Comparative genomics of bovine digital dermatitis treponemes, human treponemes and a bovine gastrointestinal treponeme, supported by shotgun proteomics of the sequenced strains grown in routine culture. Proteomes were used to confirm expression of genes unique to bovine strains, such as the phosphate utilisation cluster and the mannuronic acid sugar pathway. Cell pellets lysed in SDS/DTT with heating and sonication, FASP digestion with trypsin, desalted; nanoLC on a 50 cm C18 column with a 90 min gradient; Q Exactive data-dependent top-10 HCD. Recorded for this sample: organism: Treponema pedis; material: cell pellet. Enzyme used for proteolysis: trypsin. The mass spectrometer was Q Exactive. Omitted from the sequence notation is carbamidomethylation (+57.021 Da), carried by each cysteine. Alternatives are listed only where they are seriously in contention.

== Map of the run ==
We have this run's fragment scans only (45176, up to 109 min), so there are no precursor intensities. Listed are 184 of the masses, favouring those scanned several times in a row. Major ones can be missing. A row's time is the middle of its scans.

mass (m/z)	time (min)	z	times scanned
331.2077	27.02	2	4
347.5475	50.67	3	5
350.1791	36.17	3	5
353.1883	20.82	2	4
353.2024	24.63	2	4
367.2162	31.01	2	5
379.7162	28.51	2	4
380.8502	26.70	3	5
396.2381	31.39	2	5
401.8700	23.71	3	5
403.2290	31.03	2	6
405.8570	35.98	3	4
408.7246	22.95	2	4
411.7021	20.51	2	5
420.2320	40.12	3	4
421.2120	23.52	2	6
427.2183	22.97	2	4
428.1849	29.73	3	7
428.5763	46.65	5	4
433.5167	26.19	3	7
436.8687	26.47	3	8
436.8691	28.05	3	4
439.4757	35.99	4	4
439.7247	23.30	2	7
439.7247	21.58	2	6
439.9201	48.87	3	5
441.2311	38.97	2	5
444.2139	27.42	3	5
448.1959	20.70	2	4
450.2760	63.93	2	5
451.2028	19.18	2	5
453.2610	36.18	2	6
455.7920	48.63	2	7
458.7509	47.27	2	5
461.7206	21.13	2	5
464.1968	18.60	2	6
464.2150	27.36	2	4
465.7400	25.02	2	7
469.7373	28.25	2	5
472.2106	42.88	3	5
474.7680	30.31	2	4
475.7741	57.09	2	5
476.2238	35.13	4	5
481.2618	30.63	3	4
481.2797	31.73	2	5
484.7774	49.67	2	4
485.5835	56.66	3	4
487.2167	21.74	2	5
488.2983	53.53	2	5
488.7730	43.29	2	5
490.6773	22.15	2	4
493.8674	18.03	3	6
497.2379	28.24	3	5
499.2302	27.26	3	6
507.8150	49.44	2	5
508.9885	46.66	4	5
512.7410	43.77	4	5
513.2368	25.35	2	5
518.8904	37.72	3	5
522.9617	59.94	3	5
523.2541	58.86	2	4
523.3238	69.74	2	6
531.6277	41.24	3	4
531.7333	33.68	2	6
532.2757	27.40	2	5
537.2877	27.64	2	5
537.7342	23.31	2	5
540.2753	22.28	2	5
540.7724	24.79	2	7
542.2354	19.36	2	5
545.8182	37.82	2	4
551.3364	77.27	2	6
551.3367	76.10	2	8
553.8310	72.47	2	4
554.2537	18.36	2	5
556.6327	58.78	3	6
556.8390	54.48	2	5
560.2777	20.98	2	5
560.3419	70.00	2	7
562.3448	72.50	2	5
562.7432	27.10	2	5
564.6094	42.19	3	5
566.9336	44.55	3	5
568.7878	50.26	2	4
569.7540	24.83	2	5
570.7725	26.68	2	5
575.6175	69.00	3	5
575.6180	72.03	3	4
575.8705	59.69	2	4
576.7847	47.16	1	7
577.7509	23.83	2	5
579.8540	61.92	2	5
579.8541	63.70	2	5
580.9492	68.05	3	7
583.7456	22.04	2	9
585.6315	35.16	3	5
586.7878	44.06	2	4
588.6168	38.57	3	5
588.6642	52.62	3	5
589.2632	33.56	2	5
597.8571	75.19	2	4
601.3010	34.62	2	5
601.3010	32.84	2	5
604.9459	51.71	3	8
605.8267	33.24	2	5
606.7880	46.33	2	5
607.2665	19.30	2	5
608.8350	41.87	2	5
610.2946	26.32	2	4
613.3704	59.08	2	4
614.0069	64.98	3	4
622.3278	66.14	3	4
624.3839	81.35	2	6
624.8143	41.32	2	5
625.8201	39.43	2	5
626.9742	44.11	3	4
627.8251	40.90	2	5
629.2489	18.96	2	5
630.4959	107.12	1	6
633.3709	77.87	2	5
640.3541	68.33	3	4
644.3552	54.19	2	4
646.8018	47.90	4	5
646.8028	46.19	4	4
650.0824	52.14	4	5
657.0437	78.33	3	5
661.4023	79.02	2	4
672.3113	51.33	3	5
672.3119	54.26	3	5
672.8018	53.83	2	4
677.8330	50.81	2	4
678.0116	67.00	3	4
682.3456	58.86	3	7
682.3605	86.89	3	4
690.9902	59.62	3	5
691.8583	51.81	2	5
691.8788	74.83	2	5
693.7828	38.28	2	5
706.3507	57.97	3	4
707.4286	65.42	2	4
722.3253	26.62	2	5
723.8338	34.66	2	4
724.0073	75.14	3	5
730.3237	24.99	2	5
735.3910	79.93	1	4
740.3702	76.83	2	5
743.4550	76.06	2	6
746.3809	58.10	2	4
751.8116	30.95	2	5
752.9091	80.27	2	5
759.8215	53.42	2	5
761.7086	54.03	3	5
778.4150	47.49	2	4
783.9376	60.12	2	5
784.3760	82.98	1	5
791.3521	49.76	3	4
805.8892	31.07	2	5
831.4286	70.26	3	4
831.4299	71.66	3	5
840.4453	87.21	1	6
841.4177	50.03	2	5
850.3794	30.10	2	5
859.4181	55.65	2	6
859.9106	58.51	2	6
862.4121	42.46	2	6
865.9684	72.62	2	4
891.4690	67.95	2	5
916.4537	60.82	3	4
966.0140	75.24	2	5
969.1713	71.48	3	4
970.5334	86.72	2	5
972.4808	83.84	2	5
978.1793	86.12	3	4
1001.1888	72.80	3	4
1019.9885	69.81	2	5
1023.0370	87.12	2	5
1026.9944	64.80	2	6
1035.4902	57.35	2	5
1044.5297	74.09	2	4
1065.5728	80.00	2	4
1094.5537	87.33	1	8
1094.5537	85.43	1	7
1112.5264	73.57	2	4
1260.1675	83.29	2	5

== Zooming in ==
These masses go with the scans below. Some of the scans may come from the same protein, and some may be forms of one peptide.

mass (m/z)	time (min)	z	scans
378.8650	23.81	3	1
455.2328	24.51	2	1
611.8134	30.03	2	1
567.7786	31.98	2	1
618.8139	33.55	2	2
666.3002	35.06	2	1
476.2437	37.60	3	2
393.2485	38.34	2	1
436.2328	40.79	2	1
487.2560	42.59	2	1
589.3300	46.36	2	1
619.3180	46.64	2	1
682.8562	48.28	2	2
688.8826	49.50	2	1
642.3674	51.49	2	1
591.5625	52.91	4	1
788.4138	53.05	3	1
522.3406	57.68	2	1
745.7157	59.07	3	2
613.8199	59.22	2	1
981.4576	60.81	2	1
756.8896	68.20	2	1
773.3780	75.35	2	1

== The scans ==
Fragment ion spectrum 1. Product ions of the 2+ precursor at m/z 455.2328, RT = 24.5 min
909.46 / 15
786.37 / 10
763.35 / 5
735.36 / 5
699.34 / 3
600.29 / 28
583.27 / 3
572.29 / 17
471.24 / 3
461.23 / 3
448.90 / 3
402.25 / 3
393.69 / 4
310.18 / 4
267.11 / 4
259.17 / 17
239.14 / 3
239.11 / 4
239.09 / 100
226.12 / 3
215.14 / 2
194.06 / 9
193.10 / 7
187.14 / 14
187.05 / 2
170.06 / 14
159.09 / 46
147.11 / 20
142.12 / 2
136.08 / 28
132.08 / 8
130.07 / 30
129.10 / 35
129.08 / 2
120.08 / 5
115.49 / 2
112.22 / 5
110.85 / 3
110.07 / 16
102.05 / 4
Annotation: 147.11 y1 | 310.18 y2 | 471.24 b4 | 600.29 b5 | 763.35 b6 | 129.10 y1-H2O | 215.14 a2 | 572.29 a5 | 735.36 a6 | 909.46 parent | 102.05 imm. E | 136.08 imm. Y
Best candidate: LEEVEYK - 35%; alternatively anything else - 65%

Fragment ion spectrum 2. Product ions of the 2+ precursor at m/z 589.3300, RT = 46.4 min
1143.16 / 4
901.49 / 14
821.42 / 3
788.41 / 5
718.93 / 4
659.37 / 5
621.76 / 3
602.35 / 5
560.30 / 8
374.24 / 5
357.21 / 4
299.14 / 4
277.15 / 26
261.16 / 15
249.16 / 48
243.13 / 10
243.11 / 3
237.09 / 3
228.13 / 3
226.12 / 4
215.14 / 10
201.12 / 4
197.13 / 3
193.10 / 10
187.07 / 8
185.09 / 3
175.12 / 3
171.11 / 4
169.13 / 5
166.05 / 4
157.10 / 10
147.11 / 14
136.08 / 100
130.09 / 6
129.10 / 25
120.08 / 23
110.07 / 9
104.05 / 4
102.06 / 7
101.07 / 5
Annotation: 147.11 y1 | 261.16 y2 | 374.24 y3 | 560.30 y5 | 659.37 y6 | 788.41 y7 | 277.15 b2 | 129.10 y1-H2O | 130.09 y1-NH3 | 357.21 y3-NH3 | 249.16 a2 | 157.10 VG internal | 187.07 GE internal | 215.14 LE-CO internal | 228.13 LN internal | 243.13 LE internal | 102.06 imm. E | 136.08 imm. Y
Best candidate: LYLEVGELNK - 99%

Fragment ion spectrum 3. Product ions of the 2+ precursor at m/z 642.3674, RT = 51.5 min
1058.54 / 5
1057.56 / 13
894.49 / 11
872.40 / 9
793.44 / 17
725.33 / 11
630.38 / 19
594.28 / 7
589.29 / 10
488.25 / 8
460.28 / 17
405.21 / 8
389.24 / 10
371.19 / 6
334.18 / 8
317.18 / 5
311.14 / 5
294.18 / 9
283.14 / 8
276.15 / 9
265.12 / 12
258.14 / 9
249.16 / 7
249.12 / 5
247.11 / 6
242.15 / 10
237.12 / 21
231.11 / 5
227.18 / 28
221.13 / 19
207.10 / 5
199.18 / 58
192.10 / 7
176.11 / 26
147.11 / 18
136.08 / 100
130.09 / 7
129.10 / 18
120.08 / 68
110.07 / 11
Annotation: 147.11 y1 | 276.15 y2 | 389.24 y3 | 460.28 y4 | 630.38 y6 | 793.44 y7 | 894.49 y8 | 1057.56 y9 | 227.18 b2 | 129.10 y1-H2O | 130.09 y1-NH3 | 258.14 y2-H2O | 199.18 a2 | 237.12 YT-CO internal | 242.15 GLA internal | 247.11 YT-H2O internal | 265.12 YT internal | 334.18 YGL internal | 405.21 YGLA internal | 136.08 imm. Y
Best candidate: ILYTYGLALEK - 99%

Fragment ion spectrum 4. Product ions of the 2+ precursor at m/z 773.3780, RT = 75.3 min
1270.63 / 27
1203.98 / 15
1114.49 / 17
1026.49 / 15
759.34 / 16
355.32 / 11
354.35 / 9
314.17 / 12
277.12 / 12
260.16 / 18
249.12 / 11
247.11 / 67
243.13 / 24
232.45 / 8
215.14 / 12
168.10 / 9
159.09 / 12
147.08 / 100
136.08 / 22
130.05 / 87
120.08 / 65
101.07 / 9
Annotation: nothing assigned
Best candidate: unidentified

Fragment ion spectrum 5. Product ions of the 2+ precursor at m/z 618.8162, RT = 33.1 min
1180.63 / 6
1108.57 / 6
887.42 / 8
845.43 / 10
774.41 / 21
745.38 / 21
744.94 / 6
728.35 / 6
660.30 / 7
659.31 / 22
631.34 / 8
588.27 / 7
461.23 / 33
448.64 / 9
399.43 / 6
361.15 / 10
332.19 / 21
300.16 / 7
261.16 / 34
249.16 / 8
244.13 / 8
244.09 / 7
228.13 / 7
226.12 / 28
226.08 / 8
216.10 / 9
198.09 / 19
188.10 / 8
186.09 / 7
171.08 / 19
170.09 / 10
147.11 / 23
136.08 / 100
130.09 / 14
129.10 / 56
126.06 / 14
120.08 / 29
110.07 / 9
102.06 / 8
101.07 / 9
Annotation: 147.11 y1 | 261.16 y2 | 332.19 y3 | 461.23 y4 | 631.34 y6 | 745.38 y7 | 1108.57 y10 | 216.10 b2 | 129.10 y1-H2O | 130.09 y1-NH3 | 244.13 y2-NH3 | 198.09 b2-H2O | 361.15 b3-H2O | 588.27 b5-H2O | 659.31 b6-H2O | 660.30 b6-NH3 | 887.42 b8-H2O | 101.07 a1 | 188.10 a2 | 186.09 NA internal | 228.13 LN internal | 300.16 AVE internal | 102.06 imm. E | 136.08 imm. Y
Best candidate: QSYLNAVEANK - 99%

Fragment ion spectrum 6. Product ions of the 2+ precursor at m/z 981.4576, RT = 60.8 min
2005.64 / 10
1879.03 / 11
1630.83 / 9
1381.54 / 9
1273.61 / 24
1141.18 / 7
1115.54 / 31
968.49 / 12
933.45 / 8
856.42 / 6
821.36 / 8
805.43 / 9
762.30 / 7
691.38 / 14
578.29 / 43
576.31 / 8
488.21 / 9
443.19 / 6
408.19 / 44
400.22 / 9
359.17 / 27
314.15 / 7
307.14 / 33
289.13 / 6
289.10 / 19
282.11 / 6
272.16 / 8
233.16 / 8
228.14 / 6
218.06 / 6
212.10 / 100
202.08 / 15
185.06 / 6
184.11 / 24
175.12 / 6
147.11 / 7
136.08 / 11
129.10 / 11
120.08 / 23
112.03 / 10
Annotation: 147.11 y1 | 307.14 y2 | 408.19 y3 | 578.29 y5 | 691.38 y6 | 805.43 y7 | 968.49 y8 | 1115.54 y9 | 1273.61 y11 | 202.08 b2 | 129.10 y1-H2O | 289.13 y2-H2O | 185.06 b2-NH3 | 282.11 b3-NH3 | 184.11 NP-CO internal | 212.10 NP internal | 228.14 NL internal | 272.16 GIT internal | 359.17 PNF internal | 488.21 PNFE internal | 120.08 imm. F | 136.08 imm. Y
Best candidate: SNPNFESAFYNLGITCK - 99%

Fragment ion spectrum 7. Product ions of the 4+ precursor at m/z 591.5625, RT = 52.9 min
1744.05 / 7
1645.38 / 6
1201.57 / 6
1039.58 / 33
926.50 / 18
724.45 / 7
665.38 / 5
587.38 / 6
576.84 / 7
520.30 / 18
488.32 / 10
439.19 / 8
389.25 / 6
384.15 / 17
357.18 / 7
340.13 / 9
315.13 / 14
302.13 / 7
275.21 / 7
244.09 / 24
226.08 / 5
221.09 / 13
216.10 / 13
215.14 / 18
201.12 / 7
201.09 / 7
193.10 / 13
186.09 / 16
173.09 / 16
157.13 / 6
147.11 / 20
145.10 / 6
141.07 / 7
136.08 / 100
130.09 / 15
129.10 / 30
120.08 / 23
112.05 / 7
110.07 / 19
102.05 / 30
Annotation: 147.11 y1 | 275.21 y2 | 389.25 y3 | 488.32 y4 | 587.38 y5 | 724.45 y6 | 926.50 y8 | 1039.58 y9 | 520.30 y9 2+ | 576.84 y10 2+ | 221.09 b2 | 384.15 b3 | 129.10 y1-H2O | 130.09 y1-NH3 | 193.10 a2 | 145.10 TA-CO internal | 173.09 TA internal | 186.09 AN internal | 201.09 AE internal | 201.12 VT internal | 216.10 NE-CO internal | 226.08 NE-H2O internal | 244.09 NE internal | 302.13 TAE internal | 315.13 ANE internal | 340.13 DSH internal | 357.18 NEI internal | 439.19 DSHV internal | 102.05 imm. E | 110.07 imm. H | 136.08 imm. Y
Best candidate: YGYVTAEIANEIIDSHVVNKK - 99%

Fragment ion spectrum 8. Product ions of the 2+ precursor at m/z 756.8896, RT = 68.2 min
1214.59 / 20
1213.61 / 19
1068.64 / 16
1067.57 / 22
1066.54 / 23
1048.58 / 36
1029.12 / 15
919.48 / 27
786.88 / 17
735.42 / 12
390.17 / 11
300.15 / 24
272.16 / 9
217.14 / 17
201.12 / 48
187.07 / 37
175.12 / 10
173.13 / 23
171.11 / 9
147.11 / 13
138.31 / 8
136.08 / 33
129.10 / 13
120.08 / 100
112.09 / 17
Annotation: 175.12 y1 | 919.48 y8 | 1066.54 y9 | 1213.61 y10 | 187.07 b2 | 300.15 b3 | 272.16 a3 | 173.13 TV-CO internal | 201.12 TV internal | 120.08 imm. F
Best candidate: DALFFTTVLNESR - 90%

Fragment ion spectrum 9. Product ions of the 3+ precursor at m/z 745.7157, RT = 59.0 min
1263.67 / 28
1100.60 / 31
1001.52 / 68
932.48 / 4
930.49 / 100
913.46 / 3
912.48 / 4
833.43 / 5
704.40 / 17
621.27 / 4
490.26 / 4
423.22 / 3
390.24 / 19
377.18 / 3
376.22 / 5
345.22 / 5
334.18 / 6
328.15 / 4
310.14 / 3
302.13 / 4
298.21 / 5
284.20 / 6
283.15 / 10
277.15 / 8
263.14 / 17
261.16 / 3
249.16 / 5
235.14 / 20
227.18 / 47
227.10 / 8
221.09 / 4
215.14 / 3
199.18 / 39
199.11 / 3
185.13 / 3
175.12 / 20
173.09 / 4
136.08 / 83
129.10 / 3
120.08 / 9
Annotation: 261.16 y2 | 221.09 b2 | 129.10 y1-H2O | 136.08 imm. Y
Best candidate: YGYVTAEIANEIIDSHVVNK - 60%; alternatively anything else - 40%
Probable second peptide in the scan: LLYVAPETLLSDR (2+, m/z 745.42): 175.12 y1 | 227.18 b2 | 377.18 y3 | 390.24 b3 | 490.26 y4 | 704.40 y6 | 833.43 y7 | 930.49 y8 | 1001.52 y9 | 1100.60 y10 | 1263.67 y11

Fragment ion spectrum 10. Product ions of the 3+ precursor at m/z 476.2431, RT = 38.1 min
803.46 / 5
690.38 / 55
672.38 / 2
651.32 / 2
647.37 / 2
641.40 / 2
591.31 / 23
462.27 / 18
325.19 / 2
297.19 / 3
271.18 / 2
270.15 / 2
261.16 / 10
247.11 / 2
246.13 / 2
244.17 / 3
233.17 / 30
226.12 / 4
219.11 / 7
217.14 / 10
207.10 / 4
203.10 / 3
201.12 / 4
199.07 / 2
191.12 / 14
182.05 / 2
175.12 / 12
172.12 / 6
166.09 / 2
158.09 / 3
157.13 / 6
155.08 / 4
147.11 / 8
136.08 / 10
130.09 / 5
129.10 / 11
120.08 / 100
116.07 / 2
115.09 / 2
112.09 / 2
Annotation: 147.11 y1 | 244.17 y2 | 462.27 y4 | 591.31 y5 | 201.12 b2 | 129.10 y1-H2O | 130.09 y1-NH3 | 191.12 AF-CO internal | 219.11 AF internal | 120.08 imm. F | 136.08 imm. Y
Best candidate: ISYTELEEAFPK - 70%; alternatively anything else - 30%

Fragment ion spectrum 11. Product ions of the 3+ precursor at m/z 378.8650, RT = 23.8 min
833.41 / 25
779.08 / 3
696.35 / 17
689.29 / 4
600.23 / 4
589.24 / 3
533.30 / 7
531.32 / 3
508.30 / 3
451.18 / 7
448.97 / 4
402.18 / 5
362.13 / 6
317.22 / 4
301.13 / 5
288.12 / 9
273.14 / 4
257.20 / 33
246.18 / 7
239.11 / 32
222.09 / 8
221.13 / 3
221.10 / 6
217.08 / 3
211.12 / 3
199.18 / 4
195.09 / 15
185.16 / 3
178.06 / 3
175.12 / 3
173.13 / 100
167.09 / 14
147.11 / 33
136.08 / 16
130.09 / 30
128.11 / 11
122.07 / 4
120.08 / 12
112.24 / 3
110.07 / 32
Annotation: 147.11 y1 | 246.18 y2 | 317.22 y3 | 533.30 y5 | 696.35 y6 | 833.41 y7 | 130.09 y1-NH3 | 173.13 a2 | 211.12 TH-CO internal | 217.08 SE internal | 221.10 TH-H2O internal | 239.11 TH internal | 273.14 HY-CO internal | 288.12 SEA internal | 301.13 HY internal | 402.18 THY internal | 451.18 YSEA internal | 110.07 imm. H | 136.08 imm. Y
Best candidate: SITHYSEAVK - 99%

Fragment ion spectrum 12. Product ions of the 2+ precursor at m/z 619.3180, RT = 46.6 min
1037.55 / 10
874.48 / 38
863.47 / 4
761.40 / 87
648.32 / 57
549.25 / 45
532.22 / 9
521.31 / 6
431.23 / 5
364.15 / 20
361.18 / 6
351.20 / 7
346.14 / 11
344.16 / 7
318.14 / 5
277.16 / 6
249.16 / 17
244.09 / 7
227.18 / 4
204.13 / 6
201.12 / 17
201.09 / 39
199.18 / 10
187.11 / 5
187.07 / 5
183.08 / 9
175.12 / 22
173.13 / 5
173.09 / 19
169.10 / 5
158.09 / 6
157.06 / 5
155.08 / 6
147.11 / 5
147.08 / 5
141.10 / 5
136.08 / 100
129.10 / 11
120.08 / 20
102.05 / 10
Annotation: 175.12 y1 | 361.18 y3 | 549.25 y5 | 648.32 y6 | 761.40 y7 | 874.48 y8 | 1037.55 y9 | 201.09 b2 | 364.15 b3 | 158.09 y1-NH3 | 344.16 y3-NH3 | 532.22 y5-NH3 | 183.08 b2-H2O | 346.14 b3-H2O | 102.05 a1 | 173.09 a2 | 187.07 GE internal | 199.18 II-CO internal | 227.18 II internal | 249.16 YI-CO internal | 277.16 YI internal | 136.08 imm. Y
Best candidate: EAYIIVGMGER - 99%

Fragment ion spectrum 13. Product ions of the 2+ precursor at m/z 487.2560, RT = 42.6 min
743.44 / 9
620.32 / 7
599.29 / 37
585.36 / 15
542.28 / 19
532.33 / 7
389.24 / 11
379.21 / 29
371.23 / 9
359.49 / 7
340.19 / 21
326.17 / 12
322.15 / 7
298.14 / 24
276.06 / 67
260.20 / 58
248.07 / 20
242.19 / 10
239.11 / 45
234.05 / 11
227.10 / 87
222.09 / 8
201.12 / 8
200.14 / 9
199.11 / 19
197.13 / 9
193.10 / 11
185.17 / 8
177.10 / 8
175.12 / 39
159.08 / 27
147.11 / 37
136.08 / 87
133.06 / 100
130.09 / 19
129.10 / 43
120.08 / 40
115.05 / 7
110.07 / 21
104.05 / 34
Annotation: 147.11 y1 | 260.20 y2 | 389.24 y3 | 585.36 y5 | 276.06 b2 | 129.10 y1-H2O | 130.09 y1-NH3 | 242.19 y2-H2O | 371.23 y3-H2O | 248.07 a2 | 326.17 VPE internal | 340.19 PEI internal
Best candidate: DCLVPEIK - 98%

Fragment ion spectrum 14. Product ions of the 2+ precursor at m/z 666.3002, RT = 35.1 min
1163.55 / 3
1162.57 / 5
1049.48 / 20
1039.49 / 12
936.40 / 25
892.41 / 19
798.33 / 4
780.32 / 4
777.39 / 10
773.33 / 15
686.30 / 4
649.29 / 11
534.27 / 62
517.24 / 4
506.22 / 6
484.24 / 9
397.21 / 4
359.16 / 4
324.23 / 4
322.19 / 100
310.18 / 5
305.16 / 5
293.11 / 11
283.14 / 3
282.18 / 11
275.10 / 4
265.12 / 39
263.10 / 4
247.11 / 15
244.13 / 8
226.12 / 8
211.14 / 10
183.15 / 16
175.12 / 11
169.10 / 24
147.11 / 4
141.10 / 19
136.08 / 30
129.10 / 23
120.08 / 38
Annotation: 175.12 y1 | 322.19 y2 | 534.27 y4 | 649.29 y5 | 777.39 y6 | 892.41 y7 | 1039.49 y8 | 293.11 b2 | 798.33 b6 | 305.16 y2-NH3 | 517.24 y4-NH3 | 275.10 b2-H2O | 780.32 b6-H2O | 265.12 a2 | 244.13 DK internal | 263.10 FD internal | 359.16 DKD internal | 506.22 FDKD internal | 120.08 imm. F | 136.08 imm. Y
Best candidate: EYFDKDPDFR - 75%; alternatively anything else - 25%

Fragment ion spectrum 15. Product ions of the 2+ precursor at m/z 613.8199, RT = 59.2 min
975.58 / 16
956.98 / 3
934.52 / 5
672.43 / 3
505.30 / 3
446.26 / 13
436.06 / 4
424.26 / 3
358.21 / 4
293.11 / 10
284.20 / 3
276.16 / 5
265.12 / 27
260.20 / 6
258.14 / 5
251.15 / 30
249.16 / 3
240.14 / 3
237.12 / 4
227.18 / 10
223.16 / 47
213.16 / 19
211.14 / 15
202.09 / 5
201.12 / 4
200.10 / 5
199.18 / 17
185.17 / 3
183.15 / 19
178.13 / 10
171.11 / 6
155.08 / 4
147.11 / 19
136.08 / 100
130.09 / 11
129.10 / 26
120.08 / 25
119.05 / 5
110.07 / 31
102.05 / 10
Annotation: 147.11 y1 | 276.16 y2 | 446.26 y4 | 672.43 y6 | 934.52 y8 | 293.11 b2 | 129.10 y1-H2O | 130.09 y1-NH3 | 258.14 y2-H2O | 265.12 a2 | 171.11 IG internal | 199.18 LI-CO internal | 227.18 LI internal | 284.20 LIG internal | 102.05 imm. E | 120.08 imm. F | 136.08 imm. Y
Best candidate: YEFDLIGLEK - 99%

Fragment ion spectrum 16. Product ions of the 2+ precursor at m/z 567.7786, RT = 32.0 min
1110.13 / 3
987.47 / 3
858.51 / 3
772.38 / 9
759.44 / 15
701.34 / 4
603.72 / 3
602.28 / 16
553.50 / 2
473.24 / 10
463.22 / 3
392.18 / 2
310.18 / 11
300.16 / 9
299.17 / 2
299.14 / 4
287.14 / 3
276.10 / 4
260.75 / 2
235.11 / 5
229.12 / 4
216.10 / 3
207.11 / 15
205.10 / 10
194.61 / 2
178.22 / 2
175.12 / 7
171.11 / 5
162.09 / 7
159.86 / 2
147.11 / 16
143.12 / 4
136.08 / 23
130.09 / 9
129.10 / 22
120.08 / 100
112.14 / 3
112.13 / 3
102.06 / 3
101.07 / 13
Annotation: 147.11 y1 | 310.18 y2 | 473.24 y3 | 602.28 y4 | 701.34 y5 | 772.38 y6 | 987.47 y8 | 235.11 b2 | 129.10 y1-H2O | 130.09 y1-NH3 | 207.11 a2 | 143.12 AV-CO internal | 171.11 AV internal | 216.10 SQ internal | 229.12 VE internal | 287.14 SQA internal | 299.17 QAV internal | 300.16 AVE internal | 463.22 AVEY internal | 101.07 imm. Q | 102.06 imm. E | 120.08 imm. F | 136.08 imm. Y
Best candidate: FSQAVEYYK - 99%

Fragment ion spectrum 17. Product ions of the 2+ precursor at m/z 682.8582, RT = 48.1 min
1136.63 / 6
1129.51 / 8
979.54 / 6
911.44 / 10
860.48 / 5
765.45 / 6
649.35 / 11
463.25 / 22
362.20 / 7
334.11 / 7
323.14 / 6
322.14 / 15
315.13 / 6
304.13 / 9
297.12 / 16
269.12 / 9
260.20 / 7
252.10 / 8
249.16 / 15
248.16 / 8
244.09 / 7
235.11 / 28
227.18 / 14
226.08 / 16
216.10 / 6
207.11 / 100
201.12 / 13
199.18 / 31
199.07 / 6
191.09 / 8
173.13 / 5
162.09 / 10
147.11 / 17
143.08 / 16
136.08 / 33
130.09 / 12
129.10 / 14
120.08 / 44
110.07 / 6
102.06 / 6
Annotation: 147.11 y1 | 260.20 y2 | 765.45 y6 | 979.54 y8 | 244.09 b2 | 315.13 b3 | 129.10 y1-H2O | 130.09 y1-NH3 | 226.08 b2-H2O | 297.12 b3-H2O | 102.06 a1 | 216.10 a2 | 136.08 imm. Y
Best candidate: ENAADVYTQIIK - 95%
Probable second peptide in the scan: SFSMDFSVTNTK (2+, m/z 682.32): 235.11 b2 | 248.16 y2 | 322.14 b3 | 362.20 y3 | 463.25 y4 | 649.35 y6 | 911.44 y8 | 1129.51 y10

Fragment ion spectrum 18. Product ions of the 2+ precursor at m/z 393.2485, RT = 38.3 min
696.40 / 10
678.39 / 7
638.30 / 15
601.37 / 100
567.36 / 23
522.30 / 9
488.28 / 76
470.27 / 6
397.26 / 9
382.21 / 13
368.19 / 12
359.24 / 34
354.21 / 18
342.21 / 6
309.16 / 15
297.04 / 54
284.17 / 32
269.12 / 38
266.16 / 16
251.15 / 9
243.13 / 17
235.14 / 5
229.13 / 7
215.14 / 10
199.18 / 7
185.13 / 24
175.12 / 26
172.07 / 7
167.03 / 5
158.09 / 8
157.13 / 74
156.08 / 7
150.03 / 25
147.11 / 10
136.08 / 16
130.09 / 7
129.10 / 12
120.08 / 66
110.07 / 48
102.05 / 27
Annotation: 175.12 y1 | 359.24 y3 | 488.28 y4 | 601.37 y5 | 185.13 b2 | 158.09 y1-NH3 | 229.13 y2-NH3 | 342.21 y3-NH3 | 470.27 y4-H2O | 157.13 a2 | 102.05 imm. E
Best candidate: ALIELAR - 75%; alternatively anything else - 25%
Probable second peptide in the scan: VPGNIEGLIHK (3+, m/z 392.90): 147.11 y1 | 284.17 y2 | 368.19 b4 | 397.26 y3 | 567.36 y5 | 696.40 y6

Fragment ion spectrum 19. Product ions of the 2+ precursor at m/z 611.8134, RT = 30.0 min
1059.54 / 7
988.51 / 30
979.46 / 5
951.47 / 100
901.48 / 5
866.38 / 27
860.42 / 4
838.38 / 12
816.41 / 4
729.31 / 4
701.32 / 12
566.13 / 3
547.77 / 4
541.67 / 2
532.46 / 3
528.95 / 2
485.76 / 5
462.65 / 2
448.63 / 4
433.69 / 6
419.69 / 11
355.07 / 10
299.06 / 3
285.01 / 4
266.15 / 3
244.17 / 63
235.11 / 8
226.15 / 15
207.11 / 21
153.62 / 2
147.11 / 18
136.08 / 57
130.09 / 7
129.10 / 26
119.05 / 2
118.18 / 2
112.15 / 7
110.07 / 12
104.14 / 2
Annotation: 147.11 y1 | 244.17 y2 | 866.38 b8 | 979.46 b9 | 129.10 y1-H2O | 130.09 y1-NH3 | 226.15 y2-H2O | 838.38 a8 | 951.47 a9
Best candidate: M(ox)VSM(ox)TNAVLPK - 45%; alternatively anything else - 55%

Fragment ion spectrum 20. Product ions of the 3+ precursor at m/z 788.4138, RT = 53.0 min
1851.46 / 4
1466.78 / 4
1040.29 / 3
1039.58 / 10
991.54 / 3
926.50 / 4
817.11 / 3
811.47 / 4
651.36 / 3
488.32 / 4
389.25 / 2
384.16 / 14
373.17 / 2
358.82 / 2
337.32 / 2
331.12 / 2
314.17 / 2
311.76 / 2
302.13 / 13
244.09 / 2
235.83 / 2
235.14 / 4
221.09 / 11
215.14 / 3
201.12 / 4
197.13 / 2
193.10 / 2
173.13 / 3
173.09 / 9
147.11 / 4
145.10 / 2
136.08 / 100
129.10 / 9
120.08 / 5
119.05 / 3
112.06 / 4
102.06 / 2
Same neutral mass as scan 7, at another charge and at about the same time. Recurring here: that scan's b2, b3, y1, y3, y4, y8 and y9.
Annotation: 147.11 y1 | 389.25 y3 | 488.32 y4 | 811.47 y7 | 926.50 y8 | 1039.58 y9 | 1466.78 y13 | 221.09 b2 | 384.16 b3 | 129.10 y1-H2O | 193.10 a2 | 145.10 TA-CO internal | 173.09 TA internal | 173.13 VT-CO internal | 201.12 VT internal | 244.09 NE internal | 302.13 TAE internal | 314.17 AEI internal | 102.06 imm. E | 136.08 imm. Y
Best candidate: YGYVTAEIANEIIDSHVVNKK - 90%

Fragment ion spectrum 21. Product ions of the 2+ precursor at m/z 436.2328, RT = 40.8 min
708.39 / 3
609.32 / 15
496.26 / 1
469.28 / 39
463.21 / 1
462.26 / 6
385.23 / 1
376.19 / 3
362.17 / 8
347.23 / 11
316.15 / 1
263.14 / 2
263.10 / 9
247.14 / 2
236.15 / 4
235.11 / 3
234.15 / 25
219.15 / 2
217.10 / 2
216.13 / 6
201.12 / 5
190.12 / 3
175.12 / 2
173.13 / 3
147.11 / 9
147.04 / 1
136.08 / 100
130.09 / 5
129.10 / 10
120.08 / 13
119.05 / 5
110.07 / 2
Annotation: 147.11 y1 | 234.15 y2 | 347.23 y3 | 462.26 y4 | 609.32 y5 | 708.39 y6 | 263.14 b2 | 129.10 y1-H2O | 130.09 y1-NH3 | 216.13 y2-H2O | 173.13 IS-CO internal | 201.12 IS internal | 219.15 VF-CO internal | 235.11 FD-CO internal | 247.14 VF internal | 263.10 FD internal | 316.15 DIS internal | 362.17 VFD internal | 376.19 FDI internal | 120.08 imm. F | 136.08 imm. Y
Best candidate: YVFDISK - 99%

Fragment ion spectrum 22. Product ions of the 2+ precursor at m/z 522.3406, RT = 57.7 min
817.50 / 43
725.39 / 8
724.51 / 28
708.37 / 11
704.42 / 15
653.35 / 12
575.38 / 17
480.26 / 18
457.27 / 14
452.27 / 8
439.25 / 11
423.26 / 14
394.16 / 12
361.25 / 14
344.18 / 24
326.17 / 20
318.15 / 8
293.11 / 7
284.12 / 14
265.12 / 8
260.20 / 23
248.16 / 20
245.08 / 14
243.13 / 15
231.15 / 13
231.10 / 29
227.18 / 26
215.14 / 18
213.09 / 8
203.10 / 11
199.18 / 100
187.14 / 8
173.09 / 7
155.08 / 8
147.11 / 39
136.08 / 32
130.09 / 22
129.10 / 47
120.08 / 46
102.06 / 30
Annotation: 147.11 y1 | 248.16 y2 | 361.25 y3 | 575.38 y5 | 704.42 y6 | 817.50 y7 | 227.18 b2 | 129.10 y1-H2O | 130.09 y1-NH3 | 199.18 a2 | 326.17 LET-H2O internal | 344.18 LET internal | 457.27 ILET internal | 102.06 imm. E
Best candidate: LILETLLTK - 99%
Probable second peptide in the scan: KFGFIDEATEYLK (3+, m/z 520.94): 260.20 y2 | 423.26 y3 | 480.26 b4 | 653.35 y5 | 708.37 b6

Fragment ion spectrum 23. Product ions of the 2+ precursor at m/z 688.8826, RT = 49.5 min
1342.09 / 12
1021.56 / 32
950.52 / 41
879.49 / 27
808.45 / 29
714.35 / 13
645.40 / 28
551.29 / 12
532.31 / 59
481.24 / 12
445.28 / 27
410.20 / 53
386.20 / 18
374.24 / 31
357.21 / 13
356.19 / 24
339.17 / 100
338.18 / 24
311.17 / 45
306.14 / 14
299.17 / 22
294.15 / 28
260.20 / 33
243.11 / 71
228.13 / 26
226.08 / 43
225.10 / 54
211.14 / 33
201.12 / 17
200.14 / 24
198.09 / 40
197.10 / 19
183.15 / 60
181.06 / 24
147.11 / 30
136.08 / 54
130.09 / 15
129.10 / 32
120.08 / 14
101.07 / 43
Annotation: 147.11 y1 | 260.20 y2 | 374.24 y3 | 445.28 y4 | 532.31 y5 | 645.40 y6 | 808.45 y7 | 879.49 y8 | 950.52 y9 | 1021.56 y10 | 243.11 b2 | 356.19 b3 | 129.10 y1-H2O | 130.09 y1-NH3 | 357.21 y3-NH3 | 225.10 b2-H2O | 226.08 b2-NH3 | 338.18 b3-H2O | 339.17 b3-NH3 | 410.20 b4-NH3 | 481.24 b5-NH3 | 551.29 b6-H2O | 714.35 b7-H2O | 101.07 a1 | 200.14 NL-CO internal | 201.12 IS internal | 228.13 NL internal | 299.17 NLA internal | 306.14 AAY internal | 386.20 ISAN internal | 136.08 imm. Y
Best candidate: QNLAAAYISANLK - 99%

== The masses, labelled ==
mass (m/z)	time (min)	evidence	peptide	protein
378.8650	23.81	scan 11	SITHYSEAVK	TPR protein (S5ZUV2)
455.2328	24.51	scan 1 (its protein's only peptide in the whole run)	LEEVEYK (only a guess)	Selenate reductase (A0AAE6IV61), if the peptide is right (rests on one peptide)
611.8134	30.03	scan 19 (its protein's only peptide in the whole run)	M(ox)VSM(ox)TNAVLPK (only a guess)	Methylenetetrahydrofolate reductase (A0A1I3HYF2), if the peptide is right (rests on one peptide)
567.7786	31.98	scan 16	FSQAVEYYK	TPR protein (S5ZUV2)
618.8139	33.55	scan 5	QSYLNAVEANK	TPR protein (S5ZUV2)
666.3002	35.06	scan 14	EYFDKDPDFR (uncertain)	-
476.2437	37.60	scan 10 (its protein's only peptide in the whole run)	ISYTELEEAFPK (uncertain)	Uncharacterized protein (A0A0B7GU93), if the peptide is right (rests on one peptide)
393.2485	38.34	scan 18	ALIELAR (uncertain)	TPR protein (S5ZUV2), if the peptide is right
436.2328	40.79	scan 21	YVFDISK	Ferredoxin-like protein (S5ZZ15)
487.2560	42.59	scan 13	DCLVPEIK	Ferredoxin-like protein (S5ZZ15)
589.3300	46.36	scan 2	LYLEVGELNK	Uncharacterized protein (S6A8H0)
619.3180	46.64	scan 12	EAYIIVGMGER	Ferredoxin-like protein (S5ZZ15)
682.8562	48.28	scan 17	ENAADVYTQIIK	TPR protein (S5ZUV2)
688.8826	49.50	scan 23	QNLAAAYISANLK	TPR protein (S5ZUV2)
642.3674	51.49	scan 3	ILYTYGLALEK	TPR protein (S5ZUV2)
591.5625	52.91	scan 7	YGYVTAEIANEIIDSHVVNKK	Ferredoxin-like protein (S5ZZ15)
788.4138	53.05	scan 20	YGYVTAEIANEIIDSHVVNKK	Ferredoxin-like protein (S5ZZ15)
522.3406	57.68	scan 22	LILETLLTK	TPR protein (S5ZUV2)
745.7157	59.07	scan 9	YGYVTAEIANEIIDSHVVNK (uncertain)	Ferredoxin-like protein (S5ZZ15), if the peptide is right
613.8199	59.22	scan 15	YEFDLIGLEK	Uncharacterized protein (S6A8H0)
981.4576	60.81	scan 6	SNPNFESAFYNLGITCK	TPR protein (S5ZUV2)
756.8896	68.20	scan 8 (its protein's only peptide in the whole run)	DALFFTTVLNESR	Oxygen-independent coproporphyrinogen III oxidase (S6A0D4) (rests on one peptide)
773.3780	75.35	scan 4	unassigned	-

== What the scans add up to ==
- Scans 2 and 15: 2 peptides of Uncharacterized protein (TPE_1319, S6A8H0, Treponema pedis). These scans cover residues 92-101 and 152-161 of its 206 residues.
- Scans 3, 5, 6, 11, 16, 17, 22 and 23: 8 peptides of TPR protein (TPE_1490, S5ZUV2, Treponema pedis). These scans cover residues 393-409, 448-456, 536-546, 555-565, 621-630, 640-664 and 691-699 of its 716 residues. Scan 18 may belong here too.
- Scans 7, 12, 13, 20 and 21: 4 peptides of Ferredoxin-like protein (TPE_0917, S5ZZ15, Treponema pedis). These scans cover residues 14-21, 29-39, 94-114 and 119-125 of its 131 residues. Scan 9 may belong here too.